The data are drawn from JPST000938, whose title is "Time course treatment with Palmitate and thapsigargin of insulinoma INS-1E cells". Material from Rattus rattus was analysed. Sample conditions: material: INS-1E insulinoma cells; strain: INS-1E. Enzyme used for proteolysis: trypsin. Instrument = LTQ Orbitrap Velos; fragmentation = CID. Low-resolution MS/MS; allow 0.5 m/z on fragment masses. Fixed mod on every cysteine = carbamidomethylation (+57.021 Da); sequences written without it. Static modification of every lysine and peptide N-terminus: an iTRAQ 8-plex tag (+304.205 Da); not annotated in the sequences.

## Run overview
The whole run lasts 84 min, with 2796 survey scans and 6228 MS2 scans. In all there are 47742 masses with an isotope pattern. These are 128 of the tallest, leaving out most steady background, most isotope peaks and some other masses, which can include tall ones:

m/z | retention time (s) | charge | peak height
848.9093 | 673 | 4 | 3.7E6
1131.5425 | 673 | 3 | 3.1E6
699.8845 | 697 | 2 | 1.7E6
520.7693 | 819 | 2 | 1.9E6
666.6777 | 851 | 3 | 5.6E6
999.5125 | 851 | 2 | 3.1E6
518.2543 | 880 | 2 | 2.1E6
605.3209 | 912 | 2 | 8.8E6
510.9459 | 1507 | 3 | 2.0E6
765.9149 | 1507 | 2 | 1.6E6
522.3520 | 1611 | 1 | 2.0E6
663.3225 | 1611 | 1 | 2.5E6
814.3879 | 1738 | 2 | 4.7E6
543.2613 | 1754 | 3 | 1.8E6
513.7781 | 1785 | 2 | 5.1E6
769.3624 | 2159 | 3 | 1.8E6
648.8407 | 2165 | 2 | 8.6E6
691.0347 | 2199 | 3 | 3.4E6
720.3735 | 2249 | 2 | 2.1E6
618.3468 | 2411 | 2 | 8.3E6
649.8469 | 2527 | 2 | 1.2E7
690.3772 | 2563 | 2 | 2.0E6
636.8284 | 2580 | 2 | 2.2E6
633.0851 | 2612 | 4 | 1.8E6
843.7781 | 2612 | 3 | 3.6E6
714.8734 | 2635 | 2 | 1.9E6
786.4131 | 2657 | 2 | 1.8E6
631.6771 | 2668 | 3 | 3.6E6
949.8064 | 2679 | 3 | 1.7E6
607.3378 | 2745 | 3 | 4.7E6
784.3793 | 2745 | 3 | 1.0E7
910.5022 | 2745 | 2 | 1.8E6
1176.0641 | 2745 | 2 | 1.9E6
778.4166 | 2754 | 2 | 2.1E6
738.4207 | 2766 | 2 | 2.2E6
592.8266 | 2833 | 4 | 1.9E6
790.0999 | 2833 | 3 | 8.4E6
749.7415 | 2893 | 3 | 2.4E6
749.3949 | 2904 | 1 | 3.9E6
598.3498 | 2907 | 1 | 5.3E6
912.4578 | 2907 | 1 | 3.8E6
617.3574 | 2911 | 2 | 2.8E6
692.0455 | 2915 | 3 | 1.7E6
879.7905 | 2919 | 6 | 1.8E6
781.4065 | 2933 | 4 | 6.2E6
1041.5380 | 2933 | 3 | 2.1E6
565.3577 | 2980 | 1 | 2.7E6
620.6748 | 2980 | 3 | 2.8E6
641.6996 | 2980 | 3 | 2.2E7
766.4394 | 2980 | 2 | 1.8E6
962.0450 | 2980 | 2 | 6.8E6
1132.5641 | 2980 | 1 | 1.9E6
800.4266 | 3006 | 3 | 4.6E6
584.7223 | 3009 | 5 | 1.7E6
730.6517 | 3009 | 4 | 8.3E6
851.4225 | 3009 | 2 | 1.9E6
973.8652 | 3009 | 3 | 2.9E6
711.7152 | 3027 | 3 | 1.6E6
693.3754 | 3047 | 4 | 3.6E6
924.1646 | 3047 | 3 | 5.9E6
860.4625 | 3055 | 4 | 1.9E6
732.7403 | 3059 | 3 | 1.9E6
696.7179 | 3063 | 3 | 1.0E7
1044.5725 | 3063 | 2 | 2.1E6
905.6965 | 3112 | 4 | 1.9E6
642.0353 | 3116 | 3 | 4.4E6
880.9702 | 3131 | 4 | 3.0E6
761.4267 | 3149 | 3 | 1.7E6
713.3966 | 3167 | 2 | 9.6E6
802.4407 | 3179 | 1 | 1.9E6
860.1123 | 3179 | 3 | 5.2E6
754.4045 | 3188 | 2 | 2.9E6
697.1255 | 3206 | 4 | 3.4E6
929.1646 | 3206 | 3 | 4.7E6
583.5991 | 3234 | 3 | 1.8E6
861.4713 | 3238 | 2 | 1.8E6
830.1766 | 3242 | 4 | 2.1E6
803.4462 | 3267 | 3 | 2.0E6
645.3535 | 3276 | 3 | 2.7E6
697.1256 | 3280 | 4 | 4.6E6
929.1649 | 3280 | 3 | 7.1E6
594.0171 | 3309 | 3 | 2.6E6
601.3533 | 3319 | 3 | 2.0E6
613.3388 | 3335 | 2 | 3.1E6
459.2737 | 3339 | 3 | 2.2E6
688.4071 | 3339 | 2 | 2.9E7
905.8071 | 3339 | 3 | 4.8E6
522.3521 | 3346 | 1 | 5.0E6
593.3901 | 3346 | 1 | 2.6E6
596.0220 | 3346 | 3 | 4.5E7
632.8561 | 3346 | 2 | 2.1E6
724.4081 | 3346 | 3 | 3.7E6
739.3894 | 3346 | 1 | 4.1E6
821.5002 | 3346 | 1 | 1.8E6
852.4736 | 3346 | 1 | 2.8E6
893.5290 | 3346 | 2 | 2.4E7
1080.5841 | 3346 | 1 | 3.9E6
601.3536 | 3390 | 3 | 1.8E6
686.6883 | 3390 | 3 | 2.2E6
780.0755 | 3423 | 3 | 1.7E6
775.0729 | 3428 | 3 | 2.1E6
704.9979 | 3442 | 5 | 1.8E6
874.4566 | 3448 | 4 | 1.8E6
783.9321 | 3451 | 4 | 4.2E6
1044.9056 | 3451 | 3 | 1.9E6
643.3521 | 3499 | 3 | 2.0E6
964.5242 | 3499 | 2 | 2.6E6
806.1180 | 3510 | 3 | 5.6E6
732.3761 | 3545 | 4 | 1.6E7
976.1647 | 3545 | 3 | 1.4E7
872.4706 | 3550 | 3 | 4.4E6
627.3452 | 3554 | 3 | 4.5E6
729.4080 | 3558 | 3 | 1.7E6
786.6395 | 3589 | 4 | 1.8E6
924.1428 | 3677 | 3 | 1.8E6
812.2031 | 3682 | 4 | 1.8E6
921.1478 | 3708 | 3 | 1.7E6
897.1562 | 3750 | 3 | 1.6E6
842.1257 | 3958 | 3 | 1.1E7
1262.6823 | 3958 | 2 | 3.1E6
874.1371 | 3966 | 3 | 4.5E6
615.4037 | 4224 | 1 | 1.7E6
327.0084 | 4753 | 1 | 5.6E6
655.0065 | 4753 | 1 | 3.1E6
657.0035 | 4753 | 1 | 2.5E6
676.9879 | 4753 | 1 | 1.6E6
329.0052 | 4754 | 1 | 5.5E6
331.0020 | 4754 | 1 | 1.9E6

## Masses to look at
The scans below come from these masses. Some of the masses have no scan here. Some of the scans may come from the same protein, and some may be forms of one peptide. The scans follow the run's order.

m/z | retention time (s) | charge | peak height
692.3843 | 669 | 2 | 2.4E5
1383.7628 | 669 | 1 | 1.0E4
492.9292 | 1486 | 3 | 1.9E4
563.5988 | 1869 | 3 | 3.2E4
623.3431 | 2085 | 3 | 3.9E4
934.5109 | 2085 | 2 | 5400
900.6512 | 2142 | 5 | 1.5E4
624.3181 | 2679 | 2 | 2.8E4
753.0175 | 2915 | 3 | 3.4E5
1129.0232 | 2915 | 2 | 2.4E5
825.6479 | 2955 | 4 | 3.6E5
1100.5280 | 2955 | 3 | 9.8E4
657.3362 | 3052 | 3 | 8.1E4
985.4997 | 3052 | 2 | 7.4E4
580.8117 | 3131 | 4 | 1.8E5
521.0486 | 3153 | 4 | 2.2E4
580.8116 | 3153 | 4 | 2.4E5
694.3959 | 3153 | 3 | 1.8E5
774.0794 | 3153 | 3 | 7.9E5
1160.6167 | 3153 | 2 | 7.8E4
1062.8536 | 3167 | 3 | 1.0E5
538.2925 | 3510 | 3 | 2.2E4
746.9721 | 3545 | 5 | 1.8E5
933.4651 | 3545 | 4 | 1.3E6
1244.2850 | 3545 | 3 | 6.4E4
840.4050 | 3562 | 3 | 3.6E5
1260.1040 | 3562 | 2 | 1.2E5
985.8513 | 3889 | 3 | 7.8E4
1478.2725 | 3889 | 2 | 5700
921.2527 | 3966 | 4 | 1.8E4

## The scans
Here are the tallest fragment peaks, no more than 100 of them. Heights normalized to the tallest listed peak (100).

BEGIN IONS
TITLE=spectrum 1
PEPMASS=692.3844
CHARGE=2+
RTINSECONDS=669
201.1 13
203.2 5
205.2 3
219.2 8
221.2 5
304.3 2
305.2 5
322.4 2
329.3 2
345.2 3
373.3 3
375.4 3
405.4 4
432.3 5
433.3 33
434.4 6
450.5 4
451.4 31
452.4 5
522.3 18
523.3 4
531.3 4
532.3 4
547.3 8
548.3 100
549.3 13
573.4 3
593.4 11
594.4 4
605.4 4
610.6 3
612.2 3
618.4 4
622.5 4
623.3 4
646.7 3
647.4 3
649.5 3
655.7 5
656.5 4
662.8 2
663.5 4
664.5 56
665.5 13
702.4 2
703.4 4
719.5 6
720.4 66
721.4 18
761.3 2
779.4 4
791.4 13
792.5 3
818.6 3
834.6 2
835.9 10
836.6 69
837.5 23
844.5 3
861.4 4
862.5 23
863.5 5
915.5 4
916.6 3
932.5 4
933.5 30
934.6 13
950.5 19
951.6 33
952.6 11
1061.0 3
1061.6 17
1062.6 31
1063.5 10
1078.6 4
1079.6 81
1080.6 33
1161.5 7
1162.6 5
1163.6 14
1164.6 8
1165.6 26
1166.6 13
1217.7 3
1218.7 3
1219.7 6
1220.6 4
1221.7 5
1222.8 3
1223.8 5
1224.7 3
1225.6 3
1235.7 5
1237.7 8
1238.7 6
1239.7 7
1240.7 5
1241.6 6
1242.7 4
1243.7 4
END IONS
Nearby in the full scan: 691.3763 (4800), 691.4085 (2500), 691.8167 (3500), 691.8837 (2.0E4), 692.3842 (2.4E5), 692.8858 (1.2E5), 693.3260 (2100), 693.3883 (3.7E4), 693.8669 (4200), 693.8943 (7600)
Matched peaks: 405.4 [a1]; 433.3 [b1]; 451.4 [y1]; 452.4 [y1 M+1]; 522.3 [y2]; 523.3 [y2 M+1]; 531.3 [b2-NH3]; 548.3 [b2]; 549.3 [b2 M+1]; 593.4 [y3]; 594.4 [y3 M+1]; 605.4 [b3]; 664.5 [y4]; 665.5 [y4 M+1]; 702.4 [b4-H2O]; 703.4 [b4-NH3]; 720.4 [b4]; 721.4 [b4 M+1]; 779.4 [y5]; 791.4 [b5]; 792.5 [b5 M+1]; 818.6 [y6-H2O]; 836.6 [y6]; 837.5 [y6 M+1]; 844.5 [b6-H2O]; 862.5 [b6]; 863.5 [b6 M+1]; 915.5 [b7-H2O]; 933.5 [b7]; 934.6 [b7 M+1]; 951.6 [y7]; 952.6 [y7 M+1]
Call: QDGDAAAK (almost certain)
Protein: Similar to FKSG26 protein (Predicted), isoform CRA_b (RGD1309054_predicted, A6IZY0, Rattus norvegicus)

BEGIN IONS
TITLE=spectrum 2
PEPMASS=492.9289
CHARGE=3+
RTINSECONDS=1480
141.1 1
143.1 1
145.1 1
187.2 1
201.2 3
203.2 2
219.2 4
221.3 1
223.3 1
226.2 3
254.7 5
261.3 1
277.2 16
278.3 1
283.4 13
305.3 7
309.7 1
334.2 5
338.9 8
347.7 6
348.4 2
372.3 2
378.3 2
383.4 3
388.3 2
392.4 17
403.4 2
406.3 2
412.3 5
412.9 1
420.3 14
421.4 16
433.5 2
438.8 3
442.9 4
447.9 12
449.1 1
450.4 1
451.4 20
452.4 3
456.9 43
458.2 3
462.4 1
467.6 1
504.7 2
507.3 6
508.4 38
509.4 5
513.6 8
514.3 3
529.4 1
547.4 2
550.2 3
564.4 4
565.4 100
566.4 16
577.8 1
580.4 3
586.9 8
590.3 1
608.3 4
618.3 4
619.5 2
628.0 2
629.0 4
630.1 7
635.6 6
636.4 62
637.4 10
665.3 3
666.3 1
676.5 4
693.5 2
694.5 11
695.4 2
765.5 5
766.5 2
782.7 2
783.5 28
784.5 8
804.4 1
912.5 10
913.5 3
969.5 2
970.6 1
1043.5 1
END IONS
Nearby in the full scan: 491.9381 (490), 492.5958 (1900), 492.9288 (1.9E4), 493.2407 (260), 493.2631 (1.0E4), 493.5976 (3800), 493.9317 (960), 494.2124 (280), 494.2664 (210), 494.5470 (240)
Matched peaks: 226.2 [y1++]; 283.4 [y3++]; 347.7 [y4++]; 392.4 [b4++ or a1]; 420.3 [b1]; 421.4 [y5++]; 447.9 [b5-H2O++]; 451.4 [y1]; 452.4 [y1 M+1]; 456.9 [b5++]; 507.3 [b2]; 508.4 [y2]; 509.4 [y2 M+1]; 565.4 [y3]; 566.4 [y3 M+1]; 608.3 [a3]; 618.3 [b3-H2O]; 619.5 [b3-H2O M+1]; 636.4 [b3]; 637.4 [b3 M+1]; 676.5 [y4-H2O]; 694.5 [y4]; 695.4 [y4 M+1]; 783.5 [b4]; 784.5 [b4 M+1]; 912.5 [b5]; 913.5 [b5 M+1]; 969.5 [b6]
Call: DSEFEGGK (almost certain)
Protein: Nuclear pore complex protein Nup88 (Nup88, O08658, Rattus norvegicus)

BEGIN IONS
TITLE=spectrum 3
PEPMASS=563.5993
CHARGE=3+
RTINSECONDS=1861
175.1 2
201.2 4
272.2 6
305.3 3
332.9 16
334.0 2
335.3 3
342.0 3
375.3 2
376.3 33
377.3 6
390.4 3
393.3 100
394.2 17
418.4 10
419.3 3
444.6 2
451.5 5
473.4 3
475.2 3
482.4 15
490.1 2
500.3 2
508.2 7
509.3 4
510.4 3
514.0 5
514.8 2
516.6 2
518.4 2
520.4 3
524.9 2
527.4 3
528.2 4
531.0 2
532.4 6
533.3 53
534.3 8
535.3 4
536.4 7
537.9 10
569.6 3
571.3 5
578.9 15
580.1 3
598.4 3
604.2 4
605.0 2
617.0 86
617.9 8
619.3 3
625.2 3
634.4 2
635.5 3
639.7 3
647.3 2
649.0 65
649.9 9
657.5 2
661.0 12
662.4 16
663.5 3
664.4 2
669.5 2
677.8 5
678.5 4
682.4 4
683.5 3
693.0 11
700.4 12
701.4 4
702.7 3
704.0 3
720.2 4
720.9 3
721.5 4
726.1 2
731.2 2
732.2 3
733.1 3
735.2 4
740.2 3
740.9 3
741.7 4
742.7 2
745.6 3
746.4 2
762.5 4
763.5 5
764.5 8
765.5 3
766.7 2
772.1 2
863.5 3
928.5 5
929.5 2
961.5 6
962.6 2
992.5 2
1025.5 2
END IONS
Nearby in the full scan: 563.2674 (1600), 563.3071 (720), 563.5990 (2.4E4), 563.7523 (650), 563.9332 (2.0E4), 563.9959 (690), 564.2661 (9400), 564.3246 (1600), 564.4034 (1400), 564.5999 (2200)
Matched peaks: 175.1 [y1]; 332.9 [y4++]; 376.3 [y2-NH3]; 377.3 [y2-NH3 M+1]; 393.3 [y2]; 394.2 [y2 M+1]; 418.4 [b1]; 419.3 [b1 M+1]; 508.2 [y3]; 533.3 [b2]; 534.3 [b2 M+1]; 578.9 [y8++]; 634.4 [a3]; 649.0 [b8++]; 662.4 [b3]; 663.5 [b3 M+1]; 1025.5 [b6]
Call: LDEM[Oxidation]TDRDW[Dioxidation]R (highly likely)
Protein: Probable ATP-dependent RNA helicase DDX23 (Ddx23, A6KC96, Rattus norvegicus)

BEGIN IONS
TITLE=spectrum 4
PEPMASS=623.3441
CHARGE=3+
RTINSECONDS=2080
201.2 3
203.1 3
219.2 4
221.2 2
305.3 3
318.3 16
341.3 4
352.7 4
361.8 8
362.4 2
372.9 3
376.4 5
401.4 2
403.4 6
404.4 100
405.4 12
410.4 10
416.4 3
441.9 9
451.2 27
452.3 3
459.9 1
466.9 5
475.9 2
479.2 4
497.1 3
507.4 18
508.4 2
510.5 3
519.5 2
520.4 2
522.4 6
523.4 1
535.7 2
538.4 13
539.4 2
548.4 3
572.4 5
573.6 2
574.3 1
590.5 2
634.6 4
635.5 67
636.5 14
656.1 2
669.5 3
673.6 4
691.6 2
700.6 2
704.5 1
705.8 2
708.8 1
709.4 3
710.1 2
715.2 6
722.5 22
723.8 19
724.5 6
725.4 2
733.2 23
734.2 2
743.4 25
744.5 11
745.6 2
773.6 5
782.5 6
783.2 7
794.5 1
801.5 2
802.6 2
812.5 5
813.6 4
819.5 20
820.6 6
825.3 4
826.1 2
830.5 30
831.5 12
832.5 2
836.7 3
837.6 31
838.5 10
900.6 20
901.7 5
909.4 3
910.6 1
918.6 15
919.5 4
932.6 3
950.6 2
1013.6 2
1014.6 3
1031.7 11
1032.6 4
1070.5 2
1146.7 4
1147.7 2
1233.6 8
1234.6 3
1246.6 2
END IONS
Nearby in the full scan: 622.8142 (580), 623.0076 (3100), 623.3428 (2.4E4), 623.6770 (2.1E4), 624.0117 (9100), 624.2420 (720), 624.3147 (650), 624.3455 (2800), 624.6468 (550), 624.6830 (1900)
Matched peaks: 318.3 [y3++]; 361.8 [y4++]; 376.4 [a1]; 404.4 [b1]; 405.4 [b1 M+1]; 416.4 [b6++]; 475.9 [y6++]; 507.4 [b8-H2O++]; 538.4 [y2]; 539.4 [y2 M+1]; 572.4 [b3]; 635.5 [y3]; 636.5 [y3 M+1]; 709.4 [b12++]; 722.5 [y4]; 733.2 [y12++]; 819.5 [y5-H2O]; 837.6 [y5]; 838.5 [y5 M+1]; 900.6 [b7-H2O]; 901.7 [b7-H2O M+1]; 918.6 [b7]; 919.5 [b7 M+1]; 932.6 [y6-H2O]; 950.6 [y6]; 1031.7 [b8]; 1032.6 [b8 M+1]; 1146.7 [b9]; 1147.7 [b9 M+1]; 1233.6 [b10]; 1234.6 [b10 M+1]
Call: VPAGDSSLDSPSK (almost certain)
Protein: Supervillin (Svil, A0A8I6GFU3, Rattus norvegicus)

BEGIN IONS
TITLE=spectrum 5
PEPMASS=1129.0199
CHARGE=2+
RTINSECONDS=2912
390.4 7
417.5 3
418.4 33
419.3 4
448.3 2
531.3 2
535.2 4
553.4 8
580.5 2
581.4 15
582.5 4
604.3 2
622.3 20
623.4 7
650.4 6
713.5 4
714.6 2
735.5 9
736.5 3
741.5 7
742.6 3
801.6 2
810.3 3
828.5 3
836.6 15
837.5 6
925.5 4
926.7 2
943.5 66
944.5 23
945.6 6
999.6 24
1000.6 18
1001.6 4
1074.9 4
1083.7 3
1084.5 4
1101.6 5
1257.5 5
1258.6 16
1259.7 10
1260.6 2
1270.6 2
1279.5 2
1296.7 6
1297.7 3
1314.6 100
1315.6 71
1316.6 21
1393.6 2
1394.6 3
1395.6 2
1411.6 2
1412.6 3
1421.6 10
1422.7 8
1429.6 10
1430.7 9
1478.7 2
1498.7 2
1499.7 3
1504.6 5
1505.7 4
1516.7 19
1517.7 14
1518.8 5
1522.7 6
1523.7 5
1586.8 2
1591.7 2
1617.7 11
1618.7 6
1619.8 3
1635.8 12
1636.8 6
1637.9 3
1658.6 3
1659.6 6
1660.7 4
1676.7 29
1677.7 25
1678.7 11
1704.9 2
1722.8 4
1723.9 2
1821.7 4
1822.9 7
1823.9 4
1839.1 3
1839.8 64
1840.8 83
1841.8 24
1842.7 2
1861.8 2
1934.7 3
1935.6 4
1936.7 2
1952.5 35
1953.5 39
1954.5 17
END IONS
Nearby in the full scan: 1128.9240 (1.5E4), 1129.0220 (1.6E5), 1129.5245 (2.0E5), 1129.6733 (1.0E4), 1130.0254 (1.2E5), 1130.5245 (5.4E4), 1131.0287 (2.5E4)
Matched peaks: 390.4 [a1]; 418.4 [b1]; 419.3 [b1 M+1]; 448.3 [y3]; 535.2 [y4]; 553.4 [a2]; 581.4 [b2]; 582.5 [b2 M+1]; 604.3 [y5-H2O]; 622.3 [y5]; 623.4 [y5 M+1]; 713.5 [a3]; 735.5 [y6]; 736.5 [y6 M+1]; 741.5 [b3]; 742.6 [b3 M+1]; 828.5 [b4]; 836.6 [y7]; 837.5 [y7 M+1]; 925.5 [b5-H2O]; 926.7 [b5-H2O M+1]; 943.5 [b5]; 944.5 [b5 M+1]; 999.6 [y8]; 1101.6 [a7]; 1257.5 [y10]; 1258.6 [b8]; 1259.7 [b8 M+1]; 1296.7 [y11-H2O]; 1314.6 [y11]; 1315.6 [y11 M+1]; 1393.6 [a9]; 1411.6 [y12-H2O]; 1412.6 [y12-NH3]; 1421.6 [b9]; 1422.7 [b9 M+1]; 1429.6 [y12]; 1430.7 [y12 M+1]; 1498.7 [y13-H2O]; 1499.7 [y13-NH3]; 1504.6 [b10-H2O]; 1505.7 [b10-H2O M+1]; 1516.7 [y13]; 1517.7 [y13 M+1]; 1522.7 [b10]; 1523.7 [b10 M+1]; 1617.7 [b11-H2O]; 1618.7 [b11-H2O M+1]; 1635.8 [b11]; 1636.8 [b11 M+1]; 1658.6 [y14-H2O]; 1659.6 [y14-NH3]; 1660.7 [y14-NH3 M+1]; 1676.7 [y14]; 1677.7 [y14 M+1]; 1704.9 [b12-H2O]; 1722.8 [b12]; 1723.9 [b12 M+1]; 1821.7 [y15-H2O]; 1839.8 [y15]; 1840.8 [y15 M+1]
Call: IYCSDGEEYTISSCIR (almost certain)
Protein: Protein Abitram (Abitram, D4AE08, Rattus norvegicus)

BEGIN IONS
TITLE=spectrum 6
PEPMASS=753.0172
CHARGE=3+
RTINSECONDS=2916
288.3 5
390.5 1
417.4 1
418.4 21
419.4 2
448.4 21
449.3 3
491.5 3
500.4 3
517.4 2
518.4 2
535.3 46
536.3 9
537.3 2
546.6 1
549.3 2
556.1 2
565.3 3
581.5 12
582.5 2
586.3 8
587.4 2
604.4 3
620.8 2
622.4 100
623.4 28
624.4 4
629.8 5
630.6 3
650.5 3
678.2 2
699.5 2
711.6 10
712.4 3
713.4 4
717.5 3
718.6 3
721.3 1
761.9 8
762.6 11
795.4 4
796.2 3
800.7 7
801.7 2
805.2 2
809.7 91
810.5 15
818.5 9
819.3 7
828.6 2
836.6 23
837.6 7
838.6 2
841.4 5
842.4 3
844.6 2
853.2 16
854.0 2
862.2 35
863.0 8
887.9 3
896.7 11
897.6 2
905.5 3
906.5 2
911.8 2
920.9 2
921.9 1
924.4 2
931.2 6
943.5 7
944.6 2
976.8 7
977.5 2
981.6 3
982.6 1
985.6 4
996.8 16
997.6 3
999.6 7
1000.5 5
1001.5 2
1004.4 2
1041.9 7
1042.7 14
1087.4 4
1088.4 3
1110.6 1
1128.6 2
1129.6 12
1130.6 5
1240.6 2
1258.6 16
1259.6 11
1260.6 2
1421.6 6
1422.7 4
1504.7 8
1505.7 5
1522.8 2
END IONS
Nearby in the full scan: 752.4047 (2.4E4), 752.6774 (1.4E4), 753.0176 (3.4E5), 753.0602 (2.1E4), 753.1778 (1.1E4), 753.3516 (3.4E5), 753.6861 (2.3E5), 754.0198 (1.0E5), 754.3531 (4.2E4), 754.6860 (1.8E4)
Same neutral mass as scan 5, at another charge and at about the same time. The peaks in common include scan 5's b8, b9, b10, y3, y4, y5, y7 and y8.
Matched peaks: 288.3 [y2]; 418.4 [b1]; 419.4 [b1 M+1]; 448.4 [y3]; 449.3 [y3 M+1]; 500.4 [y8++]; 535.3 [y4]; 536.3 [y4 M+1]; 581.5 [b2]; 582.5 [b2 M+1]; 604.4 [y5-H2O]; 622.4 [y5]; 623.4 [y5 M+1]; 711.6 [b9++]; 713.4 [a3]; 717.5 [y6-H2O]; 809.7 [b11-H2O++]; 818.5 [b11++ or y7-H2O]; 828.6 [b4]; 836.6 [y7]; 837.6 [y7 M+1]; 853.2 [b12-H2O++]; 862.2 [b12++]; 896.7 [b13-H2O++]; 905.5 [b13++]; 943.5 [b5]; 944.6 [b5 M+1]; 985.6 [b14++]; 999.6 [y8]; 1129.6 [b7]; 1130.6 [b7 M+1]; 1258.6 [b8]; 1259.6 [b8 M+1]; 1421.6 [b9]; 1422.7 [b9 M+1]; 1504.7 [b10-H2O]; 1505.7 [b10-H2O M+1]; 1522.8 [b10]
Call: IYCSDGEEYTISSCIR (almost certain)
Protein: Protein Abitram (Abitram, D4AE08, Rattus norvegicus)

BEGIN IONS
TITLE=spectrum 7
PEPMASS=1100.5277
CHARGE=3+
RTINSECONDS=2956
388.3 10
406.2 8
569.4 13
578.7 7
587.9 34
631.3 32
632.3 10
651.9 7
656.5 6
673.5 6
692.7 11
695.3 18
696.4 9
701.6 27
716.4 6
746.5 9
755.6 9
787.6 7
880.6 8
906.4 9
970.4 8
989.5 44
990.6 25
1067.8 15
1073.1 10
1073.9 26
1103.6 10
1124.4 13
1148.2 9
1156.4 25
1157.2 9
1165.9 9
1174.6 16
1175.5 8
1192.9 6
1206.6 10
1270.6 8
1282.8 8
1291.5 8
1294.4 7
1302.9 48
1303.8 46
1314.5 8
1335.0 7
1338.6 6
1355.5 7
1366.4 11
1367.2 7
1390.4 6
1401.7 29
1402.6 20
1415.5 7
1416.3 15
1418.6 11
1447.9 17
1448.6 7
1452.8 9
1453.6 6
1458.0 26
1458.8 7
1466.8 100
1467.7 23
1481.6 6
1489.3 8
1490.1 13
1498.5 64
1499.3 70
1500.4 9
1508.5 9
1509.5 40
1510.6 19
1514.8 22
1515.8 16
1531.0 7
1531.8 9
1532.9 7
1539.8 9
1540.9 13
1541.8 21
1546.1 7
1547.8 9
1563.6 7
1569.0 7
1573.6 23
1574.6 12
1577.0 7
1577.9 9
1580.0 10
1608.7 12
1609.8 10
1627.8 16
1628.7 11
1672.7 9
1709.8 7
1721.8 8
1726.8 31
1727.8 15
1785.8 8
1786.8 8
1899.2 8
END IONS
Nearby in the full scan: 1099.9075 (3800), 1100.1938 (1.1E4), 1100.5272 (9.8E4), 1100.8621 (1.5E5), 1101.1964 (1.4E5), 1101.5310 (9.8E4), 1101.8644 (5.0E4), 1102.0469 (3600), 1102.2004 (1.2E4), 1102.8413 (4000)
Matched peaks: 406.2 [b1]; 569.4 [b2]; 587.9 [b7++]; 656.5 [b3]; 695.3 [y5]; 696.4 [y5 M+1]; 787.6 [y10++]; 970.4 [y7]; 989.5 [b5]; 990.6 [b5 M+1]; 1103.6 [b6]; 1156.4 [y17++]; 1165.9 [b15++]; 1174.6 [b7]; 1175.5 [b7 M+1]; 1294.4 [b17-H2O++]; 1302.9 [b17++ or b8]; 1366.4 [y20++]; 1401.7 [b9]; 1402.6 [y8]; 1447.9 [y21++]; 1498.5 [b20++]; 1514.8 [b10]; 1515.8 [b10 M+1]; 1573.6 [y10]; 1574.6 [y10 M+1]; 1627.8 [b11]; 1628.7 [b11 M+1]; 1672.7 [y11]; 1709.8 [b12-NH3]; 1726.8 [b12]; 1727.8 [b12 M+1]; 1785.8 [y12]; 1786.8 [y12 M+1]
Call: TYSW[Dioxidation]DNAQVLLVGNKCDM[Oxidation]EDER (highly likely)
Protein: Ras-related protein Rab-3A (Rab3a, P63012, Rattus norvegicus)

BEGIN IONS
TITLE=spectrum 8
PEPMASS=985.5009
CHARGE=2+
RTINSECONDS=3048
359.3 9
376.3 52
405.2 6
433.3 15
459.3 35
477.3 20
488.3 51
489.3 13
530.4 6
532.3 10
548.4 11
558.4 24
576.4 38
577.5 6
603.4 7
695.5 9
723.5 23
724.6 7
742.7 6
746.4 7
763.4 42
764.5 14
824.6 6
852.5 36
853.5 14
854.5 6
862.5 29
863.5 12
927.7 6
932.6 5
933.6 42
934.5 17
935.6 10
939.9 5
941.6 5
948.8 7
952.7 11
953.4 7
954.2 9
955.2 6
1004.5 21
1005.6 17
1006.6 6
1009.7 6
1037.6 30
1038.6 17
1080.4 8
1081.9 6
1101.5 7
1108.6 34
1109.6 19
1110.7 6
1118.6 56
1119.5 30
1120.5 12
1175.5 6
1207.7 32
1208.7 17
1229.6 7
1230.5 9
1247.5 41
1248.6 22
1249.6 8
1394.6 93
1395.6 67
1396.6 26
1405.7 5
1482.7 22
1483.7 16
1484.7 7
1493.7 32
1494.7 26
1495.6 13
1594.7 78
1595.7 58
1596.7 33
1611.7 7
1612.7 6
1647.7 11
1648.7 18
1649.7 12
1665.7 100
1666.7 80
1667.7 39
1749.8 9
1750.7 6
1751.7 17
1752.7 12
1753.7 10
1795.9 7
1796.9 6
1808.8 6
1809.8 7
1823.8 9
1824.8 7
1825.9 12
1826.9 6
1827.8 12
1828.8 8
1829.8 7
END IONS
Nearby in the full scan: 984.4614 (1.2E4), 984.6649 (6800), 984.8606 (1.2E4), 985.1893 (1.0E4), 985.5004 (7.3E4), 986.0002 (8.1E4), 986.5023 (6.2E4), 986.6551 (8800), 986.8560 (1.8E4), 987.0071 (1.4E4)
Matched peaks: 359.3 [y3]; 376.3 [b1]; 459.3 [b2-H2O]; 477.3 [b2]; 488.3 [y4]; 489.3 [y4 M+1]; 548.4 [a3]; 558.4 [b3-H2O]; 576.4 [b3]; 577.5 [b3 M+1]; 603.4 [y5]; 695.5 [a4]; 723.5 [b4]; 724.6 [b4 M+1]; 746.4 [y6-NH3]; 763.4 [y6]; 764.5 [y6 M+1]; 824.6 [a5]; 852.5 [b5]; 853.5 [b5 M+1]; 862.5 [y7]; 863.5 [y7 M+1]; 933.6 [y8]; 934.5 [y8 M+1]; 1004.5 [y9]; 1005.6 [y9 M+1]; 1037.6 [b7]; 1038.6 [b7 M+1]; 1101.5 [y10-NH3]; 1108.6 [b8]; 1109.6 [b8 M+1]; 1118.6 [y10]; 1119.5 [y10 M+1]; 1207.7 [b9]; 1208.7 [b9 M+1]; 1229.6 [y11-H2O]; 1230.5 [y11-NH3]; 1247.5 [y11]; 1248.6 [y11 M+1]; 1394.6 [y12]; 1395.6 [y12 M+1]; 1482.7 [b11]; 1483.7 [b11 M+1]; 1493.7 [y13]; 1494.7 [y13 M+1]; 1594.7 [y14]; 1595.7 [y14 M+1]; 1611.7 [b12]; 1612.7 [b12 M+1]; 1795.9 [b14]; 1796.9 [b14 M+1]
Call: ATVFENAAVCDEIAR (almost certain)
Protein: Transforming growth factor beta regulator 1 (Tbrg1, Q5PQK8, Rattus norvegicus)

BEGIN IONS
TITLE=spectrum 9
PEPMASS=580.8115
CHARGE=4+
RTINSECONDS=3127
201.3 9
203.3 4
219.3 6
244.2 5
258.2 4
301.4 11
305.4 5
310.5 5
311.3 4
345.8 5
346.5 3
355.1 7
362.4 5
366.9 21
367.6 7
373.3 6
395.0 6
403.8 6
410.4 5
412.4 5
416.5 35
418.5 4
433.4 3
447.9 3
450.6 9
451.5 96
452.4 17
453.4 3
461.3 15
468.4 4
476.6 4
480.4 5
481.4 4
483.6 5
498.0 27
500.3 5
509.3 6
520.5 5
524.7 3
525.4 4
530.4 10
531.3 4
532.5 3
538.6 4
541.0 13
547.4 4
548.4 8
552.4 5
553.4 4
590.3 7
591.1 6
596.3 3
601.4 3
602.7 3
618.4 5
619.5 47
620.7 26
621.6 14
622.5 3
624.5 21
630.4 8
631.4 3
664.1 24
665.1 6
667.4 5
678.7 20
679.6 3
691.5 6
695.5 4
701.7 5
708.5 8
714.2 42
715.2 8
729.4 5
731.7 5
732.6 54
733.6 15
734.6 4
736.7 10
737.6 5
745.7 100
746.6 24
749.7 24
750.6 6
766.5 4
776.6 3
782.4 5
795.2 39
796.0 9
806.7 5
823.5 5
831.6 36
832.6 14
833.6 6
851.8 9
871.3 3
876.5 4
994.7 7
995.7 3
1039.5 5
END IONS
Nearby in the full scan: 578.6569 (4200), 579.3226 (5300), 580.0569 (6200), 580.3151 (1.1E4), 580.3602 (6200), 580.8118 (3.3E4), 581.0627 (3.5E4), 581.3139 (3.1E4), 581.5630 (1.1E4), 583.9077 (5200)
Matched peaks: 362.4 [b1]; 366.9 [b5++]; 416.5 [b6++]; 451.5 [y1]; 452.4 [y1 M+1]; 461.3 [b2]; 498.0 [b7++]; 530.4 [b3-H2O]; 531.3 [b3-H2O M+1]; 541.0 [y7++]; 548.4 [b3]; 601.4 [b4-H2O]; 619.5 [b4]; 664.1 [y9++]; 678.7 [b10++]; 691.5 [y3-NH3]; 708.5 [y3]; 714.2 [b11++]; 732.6 [b5]; 733.6 [b5 M+1]; 745.7 [y10++]; 749.7 [b12++]; 795.2 [y11++]; 823.5 [y4]; 831.6 [b6]; 832.6 [b6 M+1]; 851.8 [y12++]; 994.7 [b7]; 995.7 [b7 M+1]
Call: GVSAIVYM[Oxidation]VDAADQEK (almost certain)
Protein: Similar to ADP-ribosylation factor-like 10B (Predicted) (Arl8a, A6ICE2, Rattus norvegicus)

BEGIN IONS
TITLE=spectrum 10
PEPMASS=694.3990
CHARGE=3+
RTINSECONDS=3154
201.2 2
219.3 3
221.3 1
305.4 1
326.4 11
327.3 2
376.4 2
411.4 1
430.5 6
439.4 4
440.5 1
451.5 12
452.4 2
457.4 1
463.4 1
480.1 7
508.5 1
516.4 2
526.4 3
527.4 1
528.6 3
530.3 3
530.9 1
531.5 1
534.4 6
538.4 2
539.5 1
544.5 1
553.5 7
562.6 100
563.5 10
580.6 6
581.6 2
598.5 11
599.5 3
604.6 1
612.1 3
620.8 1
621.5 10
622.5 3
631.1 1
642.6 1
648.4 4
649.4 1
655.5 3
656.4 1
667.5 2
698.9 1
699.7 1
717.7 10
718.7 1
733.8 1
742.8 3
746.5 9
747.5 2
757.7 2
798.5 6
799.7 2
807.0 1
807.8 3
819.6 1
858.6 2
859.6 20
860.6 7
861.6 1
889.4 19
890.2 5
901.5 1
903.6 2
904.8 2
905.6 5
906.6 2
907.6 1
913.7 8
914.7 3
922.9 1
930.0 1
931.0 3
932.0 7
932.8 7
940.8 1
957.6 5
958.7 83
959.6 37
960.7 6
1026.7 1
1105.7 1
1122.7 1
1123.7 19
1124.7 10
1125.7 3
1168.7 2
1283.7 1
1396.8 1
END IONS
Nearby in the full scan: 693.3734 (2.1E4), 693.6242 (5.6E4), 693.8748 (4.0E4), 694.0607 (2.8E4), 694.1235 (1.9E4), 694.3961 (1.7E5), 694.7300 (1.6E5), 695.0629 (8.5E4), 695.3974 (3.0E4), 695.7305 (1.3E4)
Matched peaks: 376.4 [b1]; 451.5 [y1]; 452.4 [y1 M+1]; 480.1 [b7++]; 528.6 [b8++]; 534.4 [b3]; 553.5 [y7-H2O++]; 562.6 [y7++]; 598.5 [y2]; 599.5 [y2 M+1]; 612.1 [y8++]; 667.5 [y3-H2O]; 746.5 [b5]; 747.5 [b5 M+1]; 798.5 [y4]; 799.7 [y4 M+1]; 859.6 [b6]; 860.6 [b6 M+1]; 913.7 [y5]; 914.7 [y5 M+1]; 958.7 [b7]; 959.6 [b7 M+1]; 1123.7 [y7]; 1124.7 [y7 M+1]
Call: ASAPDLVPLDLSM[Oxidation]K (almost certain)
Protein: Zinc finger protein 516 (Zfp516, A0ABK0LHI7, Rattus norvegicus)

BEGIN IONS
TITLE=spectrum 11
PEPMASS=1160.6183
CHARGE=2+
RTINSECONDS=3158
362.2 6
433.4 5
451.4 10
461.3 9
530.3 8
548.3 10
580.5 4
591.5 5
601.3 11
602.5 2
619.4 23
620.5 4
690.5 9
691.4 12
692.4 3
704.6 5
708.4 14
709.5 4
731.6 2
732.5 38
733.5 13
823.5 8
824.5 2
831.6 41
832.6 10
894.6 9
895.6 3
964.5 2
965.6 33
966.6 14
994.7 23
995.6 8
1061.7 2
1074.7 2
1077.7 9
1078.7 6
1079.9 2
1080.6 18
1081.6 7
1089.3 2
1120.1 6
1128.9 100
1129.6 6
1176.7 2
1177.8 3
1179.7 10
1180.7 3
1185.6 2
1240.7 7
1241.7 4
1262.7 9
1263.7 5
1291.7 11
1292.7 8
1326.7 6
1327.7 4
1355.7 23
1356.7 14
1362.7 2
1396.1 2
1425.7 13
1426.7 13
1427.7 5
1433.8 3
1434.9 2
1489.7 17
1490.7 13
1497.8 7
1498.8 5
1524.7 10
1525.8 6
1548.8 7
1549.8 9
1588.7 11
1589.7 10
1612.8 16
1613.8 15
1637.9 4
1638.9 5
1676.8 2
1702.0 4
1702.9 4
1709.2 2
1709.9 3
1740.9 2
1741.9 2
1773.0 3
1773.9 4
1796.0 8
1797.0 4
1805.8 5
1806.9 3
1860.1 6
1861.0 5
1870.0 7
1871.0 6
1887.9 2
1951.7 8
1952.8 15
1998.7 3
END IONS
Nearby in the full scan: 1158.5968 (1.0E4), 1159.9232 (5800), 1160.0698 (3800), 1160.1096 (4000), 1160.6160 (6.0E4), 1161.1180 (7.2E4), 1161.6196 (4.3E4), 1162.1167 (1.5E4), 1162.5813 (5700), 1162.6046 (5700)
The same neutral mass as scan 9, at another charge. Recurring here: that scan's b3, b4, b5, b6, b7, y1, y3 and y4.
Matched peaks: 362.2 [b1]; 451.4 [y1]; 461.3 [b2]; 530.3 [b3-H2O]; 548.3 [b3]; 580.5 [y2]; 591.5 [a4]; 601.3 [b4-H2O]; 602.5 [b4-H2O M+1]; 619.4 [b4]; 620.5 [b4 M+1]; 690.5 [y3-H2O]; 691.4 [y3-NH3]; 692.4 [y3-NH3 M+1]; 704.6 [a5]; 708.4 [y3]; 709.5 [y3 M+1]; 732.5 [b5]; 733.5 [b5 M+1]; 823.5 [y4]; 824.5 [y4 M+1]; 831.6 [b6]; 832.6 [b6 M+1]; 894.6 [y5]; 895.6 [y5 M+1]; 965.6 [y6]; 994.7 [b7]; 995.6 [b7 M+1]; 1080.6 [y7]; 1081.6 [y7 M+1]; 1179.7 [y8]; 1180.7 [y8 M+1]; 1240.7 [b9]; 1241.7 [b9 M+1]; 1326.7 [y9]; 1355.7 [b10]; 1356.7 [b10 M+1]; 1426.7 [b11]; 1427.7 [b11 M+1]; 1489.7 [y10]; 1490.7 [y10 M+1]; 1497.8 [b12]; 1498.8 [b12 M+1]; 1588.7 [y11]; 1589.7 [y11 M+1]; 1612.8 [b13]; 1613.8 [b13 M+1]; 1702.0 [y12]; 1702.9 [y12 M+1]; 1740.9 [b14]; 1741.9 [b14 M+1]; 1773.0 [y13]; 1773.9 [y13 M+1]; 1860.1 [y14]; 1861.0 [y14 M+1]; 1870.0 [b15]; 1871.0 [b15 M+1]
Call: GVSAIVYM[Oxidation]VDAADQEK (almost certain)
Protein: Similar to ADP-ribosylation factor-like 10B (Predicted) (Arl8a, A6ICE2, Rattus norvegicus)

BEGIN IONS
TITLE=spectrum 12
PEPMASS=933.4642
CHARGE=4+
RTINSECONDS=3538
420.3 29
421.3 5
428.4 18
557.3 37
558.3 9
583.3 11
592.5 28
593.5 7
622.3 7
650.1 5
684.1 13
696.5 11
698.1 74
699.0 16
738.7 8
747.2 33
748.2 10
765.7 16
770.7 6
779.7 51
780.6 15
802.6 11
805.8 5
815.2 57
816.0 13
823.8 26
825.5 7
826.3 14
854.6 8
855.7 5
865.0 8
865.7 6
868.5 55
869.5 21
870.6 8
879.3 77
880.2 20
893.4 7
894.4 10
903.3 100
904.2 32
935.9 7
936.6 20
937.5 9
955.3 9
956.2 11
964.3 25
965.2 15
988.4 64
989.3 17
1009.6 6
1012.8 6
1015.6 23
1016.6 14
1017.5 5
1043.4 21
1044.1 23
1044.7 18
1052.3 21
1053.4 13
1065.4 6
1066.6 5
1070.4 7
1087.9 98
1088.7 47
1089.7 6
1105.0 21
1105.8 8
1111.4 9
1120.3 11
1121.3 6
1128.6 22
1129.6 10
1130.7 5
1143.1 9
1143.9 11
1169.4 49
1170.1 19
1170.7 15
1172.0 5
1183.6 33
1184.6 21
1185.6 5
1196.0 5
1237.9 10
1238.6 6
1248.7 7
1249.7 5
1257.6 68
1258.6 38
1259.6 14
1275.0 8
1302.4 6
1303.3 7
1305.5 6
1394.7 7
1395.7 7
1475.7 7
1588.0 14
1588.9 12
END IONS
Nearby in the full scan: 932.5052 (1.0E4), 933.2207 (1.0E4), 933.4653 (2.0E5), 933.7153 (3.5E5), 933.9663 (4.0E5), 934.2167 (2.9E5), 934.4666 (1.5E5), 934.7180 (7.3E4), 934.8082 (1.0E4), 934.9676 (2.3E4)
Matched peaks: 420.3 [b1]; 421.3 [b1 M+1]; 428.4 [y3]; 557.3 [y4]; 558.3 [y4 M+1]; 583.3 [b2]; 592.5 [y10++]; 650.1 [y11++]; 696.5 [b3]; 698.1 [b9++]; 747.2 [y13++]; 779.7 [b10++]; 815.2 [b11++]; 854.6 [y15++]; 868.5 [b5]; 869.5 [b5 M+1]; 879.3 [b12++]; 903.3 [y16++]; 964.3 [b14++]; 988.4 [y18++]; 1015.6 [b6]; 1016.6 [b6 M+1]; 1052.3 [y19++]; 1070.4 [y9]; 1087.9 [y20++]; 1120.3 [b17++]; 1128.6 [b7]; 1129.6 [b7 M+1]; 1169.4 [y21++]; 1183.6 [y10]; 1184.6 [y10 M+1]; 1237.9 [y22++]; 1257.6 [b8]; 1258.6 [b8 M+1]; 1302.4 [y23++]; 1394.7 [b9]; 1475.7 [y13-NH3]; 1588.0 [b26++]
Call: DYLGDFIEHYAQLGPSQPPDLAQAQDEPRR (almost certain)
Protein: RCG49429 (rCG_49429, A6J305, Rattus norvegicus)

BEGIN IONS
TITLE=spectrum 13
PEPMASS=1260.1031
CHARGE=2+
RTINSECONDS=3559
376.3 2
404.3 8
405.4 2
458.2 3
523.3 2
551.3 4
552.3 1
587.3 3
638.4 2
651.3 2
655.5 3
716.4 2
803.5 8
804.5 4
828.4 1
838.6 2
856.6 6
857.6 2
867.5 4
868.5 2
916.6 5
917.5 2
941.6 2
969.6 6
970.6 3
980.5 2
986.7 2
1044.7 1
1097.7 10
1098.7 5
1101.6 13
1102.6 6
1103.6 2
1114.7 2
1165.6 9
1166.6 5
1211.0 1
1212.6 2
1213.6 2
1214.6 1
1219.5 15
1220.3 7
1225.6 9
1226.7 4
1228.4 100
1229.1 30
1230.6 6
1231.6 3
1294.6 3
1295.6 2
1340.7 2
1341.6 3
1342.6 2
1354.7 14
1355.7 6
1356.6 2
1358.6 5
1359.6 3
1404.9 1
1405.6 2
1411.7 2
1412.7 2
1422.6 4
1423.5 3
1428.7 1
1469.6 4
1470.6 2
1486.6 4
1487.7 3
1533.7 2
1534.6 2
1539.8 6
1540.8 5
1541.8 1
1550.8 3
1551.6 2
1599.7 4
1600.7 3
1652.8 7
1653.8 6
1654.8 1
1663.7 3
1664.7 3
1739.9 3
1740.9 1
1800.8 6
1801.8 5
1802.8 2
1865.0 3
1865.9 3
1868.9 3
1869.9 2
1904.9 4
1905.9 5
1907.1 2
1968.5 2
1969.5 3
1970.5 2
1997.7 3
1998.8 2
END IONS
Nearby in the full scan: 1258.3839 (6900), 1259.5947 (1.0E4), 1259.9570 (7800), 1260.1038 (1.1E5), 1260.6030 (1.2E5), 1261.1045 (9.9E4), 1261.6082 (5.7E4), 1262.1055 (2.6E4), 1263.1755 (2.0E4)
Matched peaks: 404.3 [b1]; 405.4 [b1 M+1]; 551.3 [b2]; 552.3 [b2 M+1]; 638.4 [b3]; 651.3 [y5]; 838.6 [b4-H2O]; 856.6 [b4]; 857.6 [b4 M+1]; 867.5 [y7]; 868.5 [y7 M+1]; 969.6 [b5]; 970.6 [b5 M+1]; 980.5 [y8]; 1097.7 [b6]; 1098.7 [b6 M+1]; 1165.6 [y10]; 1166.6 [y10 M+1]; 1225.6 [b7]; 1226.7 [b7 M+1]; 1294.6 [y11]; 1295.6 [y11 M+1]; 1354.7 [b8]; 1355.7 [b8 M+1]; 1411.7 [b9]; 1412.7 [b9 M+1]; 1422.6 [y12]; 1423.5 [y12 M+1]; 1539.8 [b10]; 1540.8 [b10 M+1]; 1550.8 [y13]; 1551.6 [y13 M+1]; 1652.8 [b11]; 1653.8 [b11 M+1]; 1739.9 [b12]; 1740.9 [b12 M+1]; 1868.9 [b13]; 1869.9 [b13 M+1]
Call: VFSW[Dioxidation]LQQEGQLSEEEM[Oxidation]AR (highly likely)
Protein: Trifunctional purine biosynthetic protein adenosine-3 (Gart, A6JLG8, Rattus norvegicus)

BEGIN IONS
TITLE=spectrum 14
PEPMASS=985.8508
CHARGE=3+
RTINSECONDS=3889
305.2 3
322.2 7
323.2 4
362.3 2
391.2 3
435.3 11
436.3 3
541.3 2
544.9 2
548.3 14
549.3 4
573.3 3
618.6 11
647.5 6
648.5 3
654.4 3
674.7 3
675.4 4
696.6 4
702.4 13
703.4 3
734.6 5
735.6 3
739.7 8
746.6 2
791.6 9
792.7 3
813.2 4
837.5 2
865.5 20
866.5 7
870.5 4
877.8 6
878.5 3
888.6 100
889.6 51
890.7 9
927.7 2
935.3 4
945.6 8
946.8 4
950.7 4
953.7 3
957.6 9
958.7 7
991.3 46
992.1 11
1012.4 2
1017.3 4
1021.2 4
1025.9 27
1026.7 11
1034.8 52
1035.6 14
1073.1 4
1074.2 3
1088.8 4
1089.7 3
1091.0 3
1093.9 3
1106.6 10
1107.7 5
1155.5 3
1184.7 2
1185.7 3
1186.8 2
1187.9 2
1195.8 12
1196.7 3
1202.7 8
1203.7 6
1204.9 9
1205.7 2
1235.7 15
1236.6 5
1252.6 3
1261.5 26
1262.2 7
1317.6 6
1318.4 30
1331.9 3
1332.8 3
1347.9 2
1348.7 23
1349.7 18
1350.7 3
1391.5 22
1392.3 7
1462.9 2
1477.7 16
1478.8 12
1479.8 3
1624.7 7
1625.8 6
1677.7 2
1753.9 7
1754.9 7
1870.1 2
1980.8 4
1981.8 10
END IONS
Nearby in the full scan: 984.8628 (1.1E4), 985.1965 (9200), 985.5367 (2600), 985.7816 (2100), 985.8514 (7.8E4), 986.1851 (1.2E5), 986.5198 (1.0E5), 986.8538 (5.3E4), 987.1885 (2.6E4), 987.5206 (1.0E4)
Matched peaks: 305.2 [y2-NH3]; 322.2 [y2]; 362.3 [b1]; 435.3 [y3]; 436.3 [y3 M+1]; 544.9 [y10++]; 548.3 [y4]; 549.3 [y4 M+1]; 573.3 [b3]; 618.6 [b8++]; 647.5 [y5]; 648.5 [y5 M+1]; 702.4 [b4]; 703.4 [b4 M+1]; 734.6 [y6]; 735.6 [y6 M+1]; 739.7 [y13++ or b10++]; 791.6 [y7]; 792.7 [y7 M+1]; 865.5 [b5]; 866.5 [b5 M+1]; 870.5 [y8-H2O]; 888.6 [y8]; 889.6 [y8 M+1]; 957.6 [y9-H2O]; 991.3 [b14++]; 1034.8 [b15++]; 1106.6 [b7]; 1107.7 [b7 M+1]; 1184.7 [y11-H2O]; 1185.7 [y11-NH3]; 1186.8 [y11-NH3 M+1]; 1195.8 [b19-H2O++]; 1202.7 [y11]; 1203.7 [y11 M+1]; 1204.9 [b19++]; 1235.7 [b8]; 1236.6 [b8 M+1]; 1261.5 [b20++]; 1331.9 [y12]; 1348.7 [b9]; 1349.7 [b9 M+1]; 1391.5 [b22++]; 1477.7 [b10]; 1624.7 [b11]; 1625.8 [b11 M+1]; 1753.9 [b12]; 1754.9 [b12 M+1]
Call: GPNEYIQEIEFENLSPGSVIIFR (almost certain)
Protein: Glycogen debranching enzyme (Agl, A6HVA9, Rattus norvegicus)

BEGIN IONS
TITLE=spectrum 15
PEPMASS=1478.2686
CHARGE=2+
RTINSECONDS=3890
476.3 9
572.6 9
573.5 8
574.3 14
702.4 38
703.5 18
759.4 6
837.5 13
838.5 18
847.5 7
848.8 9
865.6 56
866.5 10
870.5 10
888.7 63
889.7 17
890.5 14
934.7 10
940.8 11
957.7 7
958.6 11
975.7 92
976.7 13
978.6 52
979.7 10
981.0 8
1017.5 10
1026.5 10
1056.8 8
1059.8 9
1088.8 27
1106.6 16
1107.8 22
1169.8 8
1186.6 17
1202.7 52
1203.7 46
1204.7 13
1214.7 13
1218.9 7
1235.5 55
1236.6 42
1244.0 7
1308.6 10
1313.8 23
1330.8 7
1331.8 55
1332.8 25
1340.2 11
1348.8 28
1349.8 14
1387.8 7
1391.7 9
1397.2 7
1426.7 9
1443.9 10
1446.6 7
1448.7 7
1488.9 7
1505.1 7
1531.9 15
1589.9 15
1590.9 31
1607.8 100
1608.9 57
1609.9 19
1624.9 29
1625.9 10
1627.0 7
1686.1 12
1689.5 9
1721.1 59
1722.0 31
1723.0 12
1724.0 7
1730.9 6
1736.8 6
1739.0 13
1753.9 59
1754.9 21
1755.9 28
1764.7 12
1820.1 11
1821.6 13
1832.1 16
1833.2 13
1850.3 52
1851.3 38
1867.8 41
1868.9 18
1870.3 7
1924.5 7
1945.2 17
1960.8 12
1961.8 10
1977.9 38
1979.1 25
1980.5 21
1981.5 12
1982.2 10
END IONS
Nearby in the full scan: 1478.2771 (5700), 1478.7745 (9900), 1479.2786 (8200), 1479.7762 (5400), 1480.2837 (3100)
Same neutral mass as scan 14, at another charge and at about the same time. Recurring here: scan 14's b7, b8, b9, b11, b12, y8, y11 and y12.
Matched peaks: 702.4 [b4]; 703.5 [b4 M+1]; 837.5 [a5]; 847.5 [b5-H2O]; 865.6 [b5]; 866.5 [b5 M+1]; 870.5 [y8-H2O]; 888.7 [y8]; 889.7 [y8 M+1]; 957.7 [y9-H2O]; 958.6 [y9-NH3]; 975.7 [y9]; 976.7 [y9 M+1]; 978.6 [b6]; 979.7 [b6 M+1]; 1088.8 [y10]; 1106.6 [b7]; 1202.7 [y11]; 1203.7 [y11 M+1]; 1218.9 [b8-NH3]; 1235.5 [b8]; 1236.6 [b8 M+1]; 1313.8 [y12-H2O]; 1330.8 [b9-H2O]; 1331.8 [y12]; 1332.8 [y12 M+1]; 1348.8 [b9]; 1349.8 [b9 M+1]; 1589.9 [y14-H2O]; 1607.8 [y14]; 1608.9 [y14 M+1]; 1624.9 [b11]; 1625.9 [b11 M+1]; 1721.1 [y15]; 1722.0 [y15 M+1]; 1736.8 [b12-NH3]; 1753.9 [b12]; 1754.9 [b12 M+1]; 1832.1 [y16-H2O]; 1833.2 [y16-H2O M+1]; 1850.3 [y16]; 1851.3 [y16 M+1]; 1867.8 [b13]; 1868.9 [b13 M+1]; 1977.9 [y17]
Call: GPNEYIQEIEFENLSPGSVIIFR (almost certain)
Protein: Glycogen debranching enzyme (Agl, A6HVA9, Rattus norvegicus)

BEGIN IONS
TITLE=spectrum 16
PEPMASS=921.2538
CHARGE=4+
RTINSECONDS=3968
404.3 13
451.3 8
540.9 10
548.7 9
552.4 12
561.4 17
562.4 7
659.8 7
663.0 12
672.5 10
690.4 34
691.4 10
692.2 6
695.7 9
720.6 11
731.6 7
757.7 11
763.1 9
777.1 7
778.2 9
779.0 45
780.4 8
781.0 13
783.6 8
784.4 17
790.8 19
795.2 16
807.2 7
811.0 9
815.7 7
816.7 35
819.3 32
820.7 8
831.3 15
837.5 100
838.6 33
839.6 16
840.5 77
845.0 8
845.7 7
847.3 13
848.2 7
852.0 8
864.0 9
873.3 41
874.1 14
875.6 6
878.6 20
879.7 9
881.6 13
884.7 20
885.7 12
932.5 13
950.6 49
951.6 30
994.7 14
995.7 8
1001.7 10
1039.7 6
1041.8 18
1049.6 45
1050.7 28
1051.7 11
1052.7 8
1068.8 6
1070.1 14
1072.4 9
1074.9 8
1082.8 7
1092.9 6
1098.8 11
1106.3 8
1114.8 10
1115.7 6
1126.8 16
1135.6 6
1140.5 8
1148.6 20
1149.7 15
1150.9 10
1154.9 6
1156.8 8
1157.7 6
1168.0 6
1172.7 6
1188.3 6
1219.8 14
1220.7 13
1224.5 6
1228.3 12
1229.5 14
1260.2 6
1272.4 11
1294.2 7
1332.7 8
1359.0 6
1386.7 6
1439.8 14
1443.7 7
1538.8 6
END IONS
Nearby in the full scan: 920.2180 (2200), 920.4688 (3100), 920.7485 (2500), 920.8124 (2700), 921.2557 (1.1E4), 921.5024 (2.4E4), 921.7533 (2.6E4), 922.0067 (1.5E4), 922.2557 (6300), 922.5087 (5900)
Matched peaks: -
Call: unassigned

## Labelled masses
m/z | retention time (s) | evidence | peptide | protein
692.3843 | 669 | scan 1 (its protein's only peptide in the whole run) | QDGDAAAK | Similar to FKSG26 protein (Predicted), isoform CRA_b (A6IZY0) (rests on one peptide)
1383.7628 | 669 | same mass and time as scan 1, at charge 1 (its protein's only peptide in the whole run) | QDGDAAAK | Similar to FKSG26 protein (Predicted), isoform CRA_b (A6IZY0) (rests on one peptide)
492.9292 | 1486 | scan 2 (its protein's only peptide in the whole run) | DSEFEGGK | Nup88 (rests on one peptide)
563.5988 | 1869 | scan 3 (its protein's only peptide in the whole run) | LDEM[Oxidation]TDRDW[Dioxidation]R | Ddx23 (rests on one peptide)
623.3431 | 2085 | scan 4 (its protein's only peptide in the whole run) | VPAGDSSLDSPSK | Svil (rests on one peptide)
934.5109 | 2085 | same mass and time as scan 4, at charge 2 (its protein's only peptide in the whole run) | VPAGDSSLDSPSK | Svil (rests on one peptide)
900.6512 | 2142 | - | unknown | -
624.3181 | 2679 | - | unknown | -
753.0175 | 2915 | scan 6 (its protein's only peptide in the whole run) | IYCSDGEEYTISSCIR | Abitram (rests on one peptide)
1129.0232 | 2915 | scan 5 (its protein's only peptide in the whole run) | IYCSDGEEYTISSCIR | Abitram (rests on one peptide)
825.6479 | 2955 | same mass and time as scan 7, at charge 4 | TYSW[Dioxidation]DNAQVLLVGNKCDM[Oxidation]EDER | Rab3a
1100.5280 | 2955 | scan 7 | TYSW[Dioxidation]DNAQVLLVGNKCDM[Oxidation]EDER | Rab3a
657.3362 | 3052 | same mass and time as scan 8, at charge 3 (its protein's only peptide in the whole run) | ATVFENAAVCDEIAR | Tbrg1 (rests on one peptide)
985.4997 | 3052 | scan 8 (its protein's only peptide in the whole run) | ATVFENAAVCDEIAR | Tbrg1 (rests on one peptide)
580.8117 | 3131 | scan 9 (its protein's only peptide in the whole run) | GVSAIVYM[Oxidation]VDAADQEK | Arl8a (rests on one peptide)
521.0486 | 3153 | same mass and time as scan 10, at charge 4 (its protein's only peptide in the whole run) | ASAPDLVPLDLSM[Oxidation]K | Zfp516 (rests on one peptide)
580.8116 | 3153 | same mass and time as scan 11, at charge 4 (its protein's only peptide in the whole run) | GVSAIVYM[Oxidation]VDAADQEK | Arl8a (rests on one peptide)
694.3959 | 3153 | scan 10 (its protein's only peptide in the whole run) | ASAPDLVPLDLSM[Oxidation]K | Zfp516 (rests on one peptide)
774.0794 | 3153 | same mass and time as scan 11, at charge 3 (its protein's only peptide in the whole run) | GVSAIVYM[Oxidation]VDAADQEK | Arl8a (rests on one peptide)
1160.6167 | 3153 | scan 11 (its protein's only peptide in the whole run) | GVSAIVYM[Oxidation]VDAADQEK | Arl8a (rests on one peptide)
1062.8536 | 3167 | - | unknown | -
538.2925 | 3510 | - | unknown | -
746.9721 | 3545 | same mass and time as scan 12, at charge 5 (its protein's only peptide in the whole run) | DYLGDFIEHYAQLGPSQPPDLAQAQDEPRR | RCG49429 (A6J305) (rests on one peptide)
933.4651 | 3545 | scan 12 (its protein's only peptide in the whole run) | DYLGDFIEHYAQLGPSQPPDLAQAQDEPRR | RCG49429 (A6J305) (rests on one peptide)
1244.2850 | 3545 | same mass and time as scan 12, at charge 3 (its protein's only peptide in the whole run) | DYLGDFIEHYAQLGPSQPPDLAQAQDEPRR | RCG49429 (A6J305) (rests on one peptide)
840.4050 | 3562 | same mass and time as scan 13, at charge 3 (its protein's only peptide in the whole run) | VFSW[Dioxidation]LQQEGQLSEEEM[Oxidation]AR | Gart (rests on one peptide)
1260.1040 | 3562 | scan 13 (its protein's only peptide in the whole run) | VFSW[Dioxidation]LQQEGQLSEEEM[Oxidation]AR | Gart (rests on one peptide)
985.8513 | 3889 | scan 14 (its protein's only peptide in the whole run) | GPNEYIQEIEFENLSPGSVIIFR | Agl (rests on one peptide)
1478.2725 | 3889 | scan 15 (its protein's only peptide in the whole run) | GPNEYIQEIEFENLSPGSVIIFR | Agl (rests on one peptide)
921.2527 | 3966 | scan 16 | unknown | -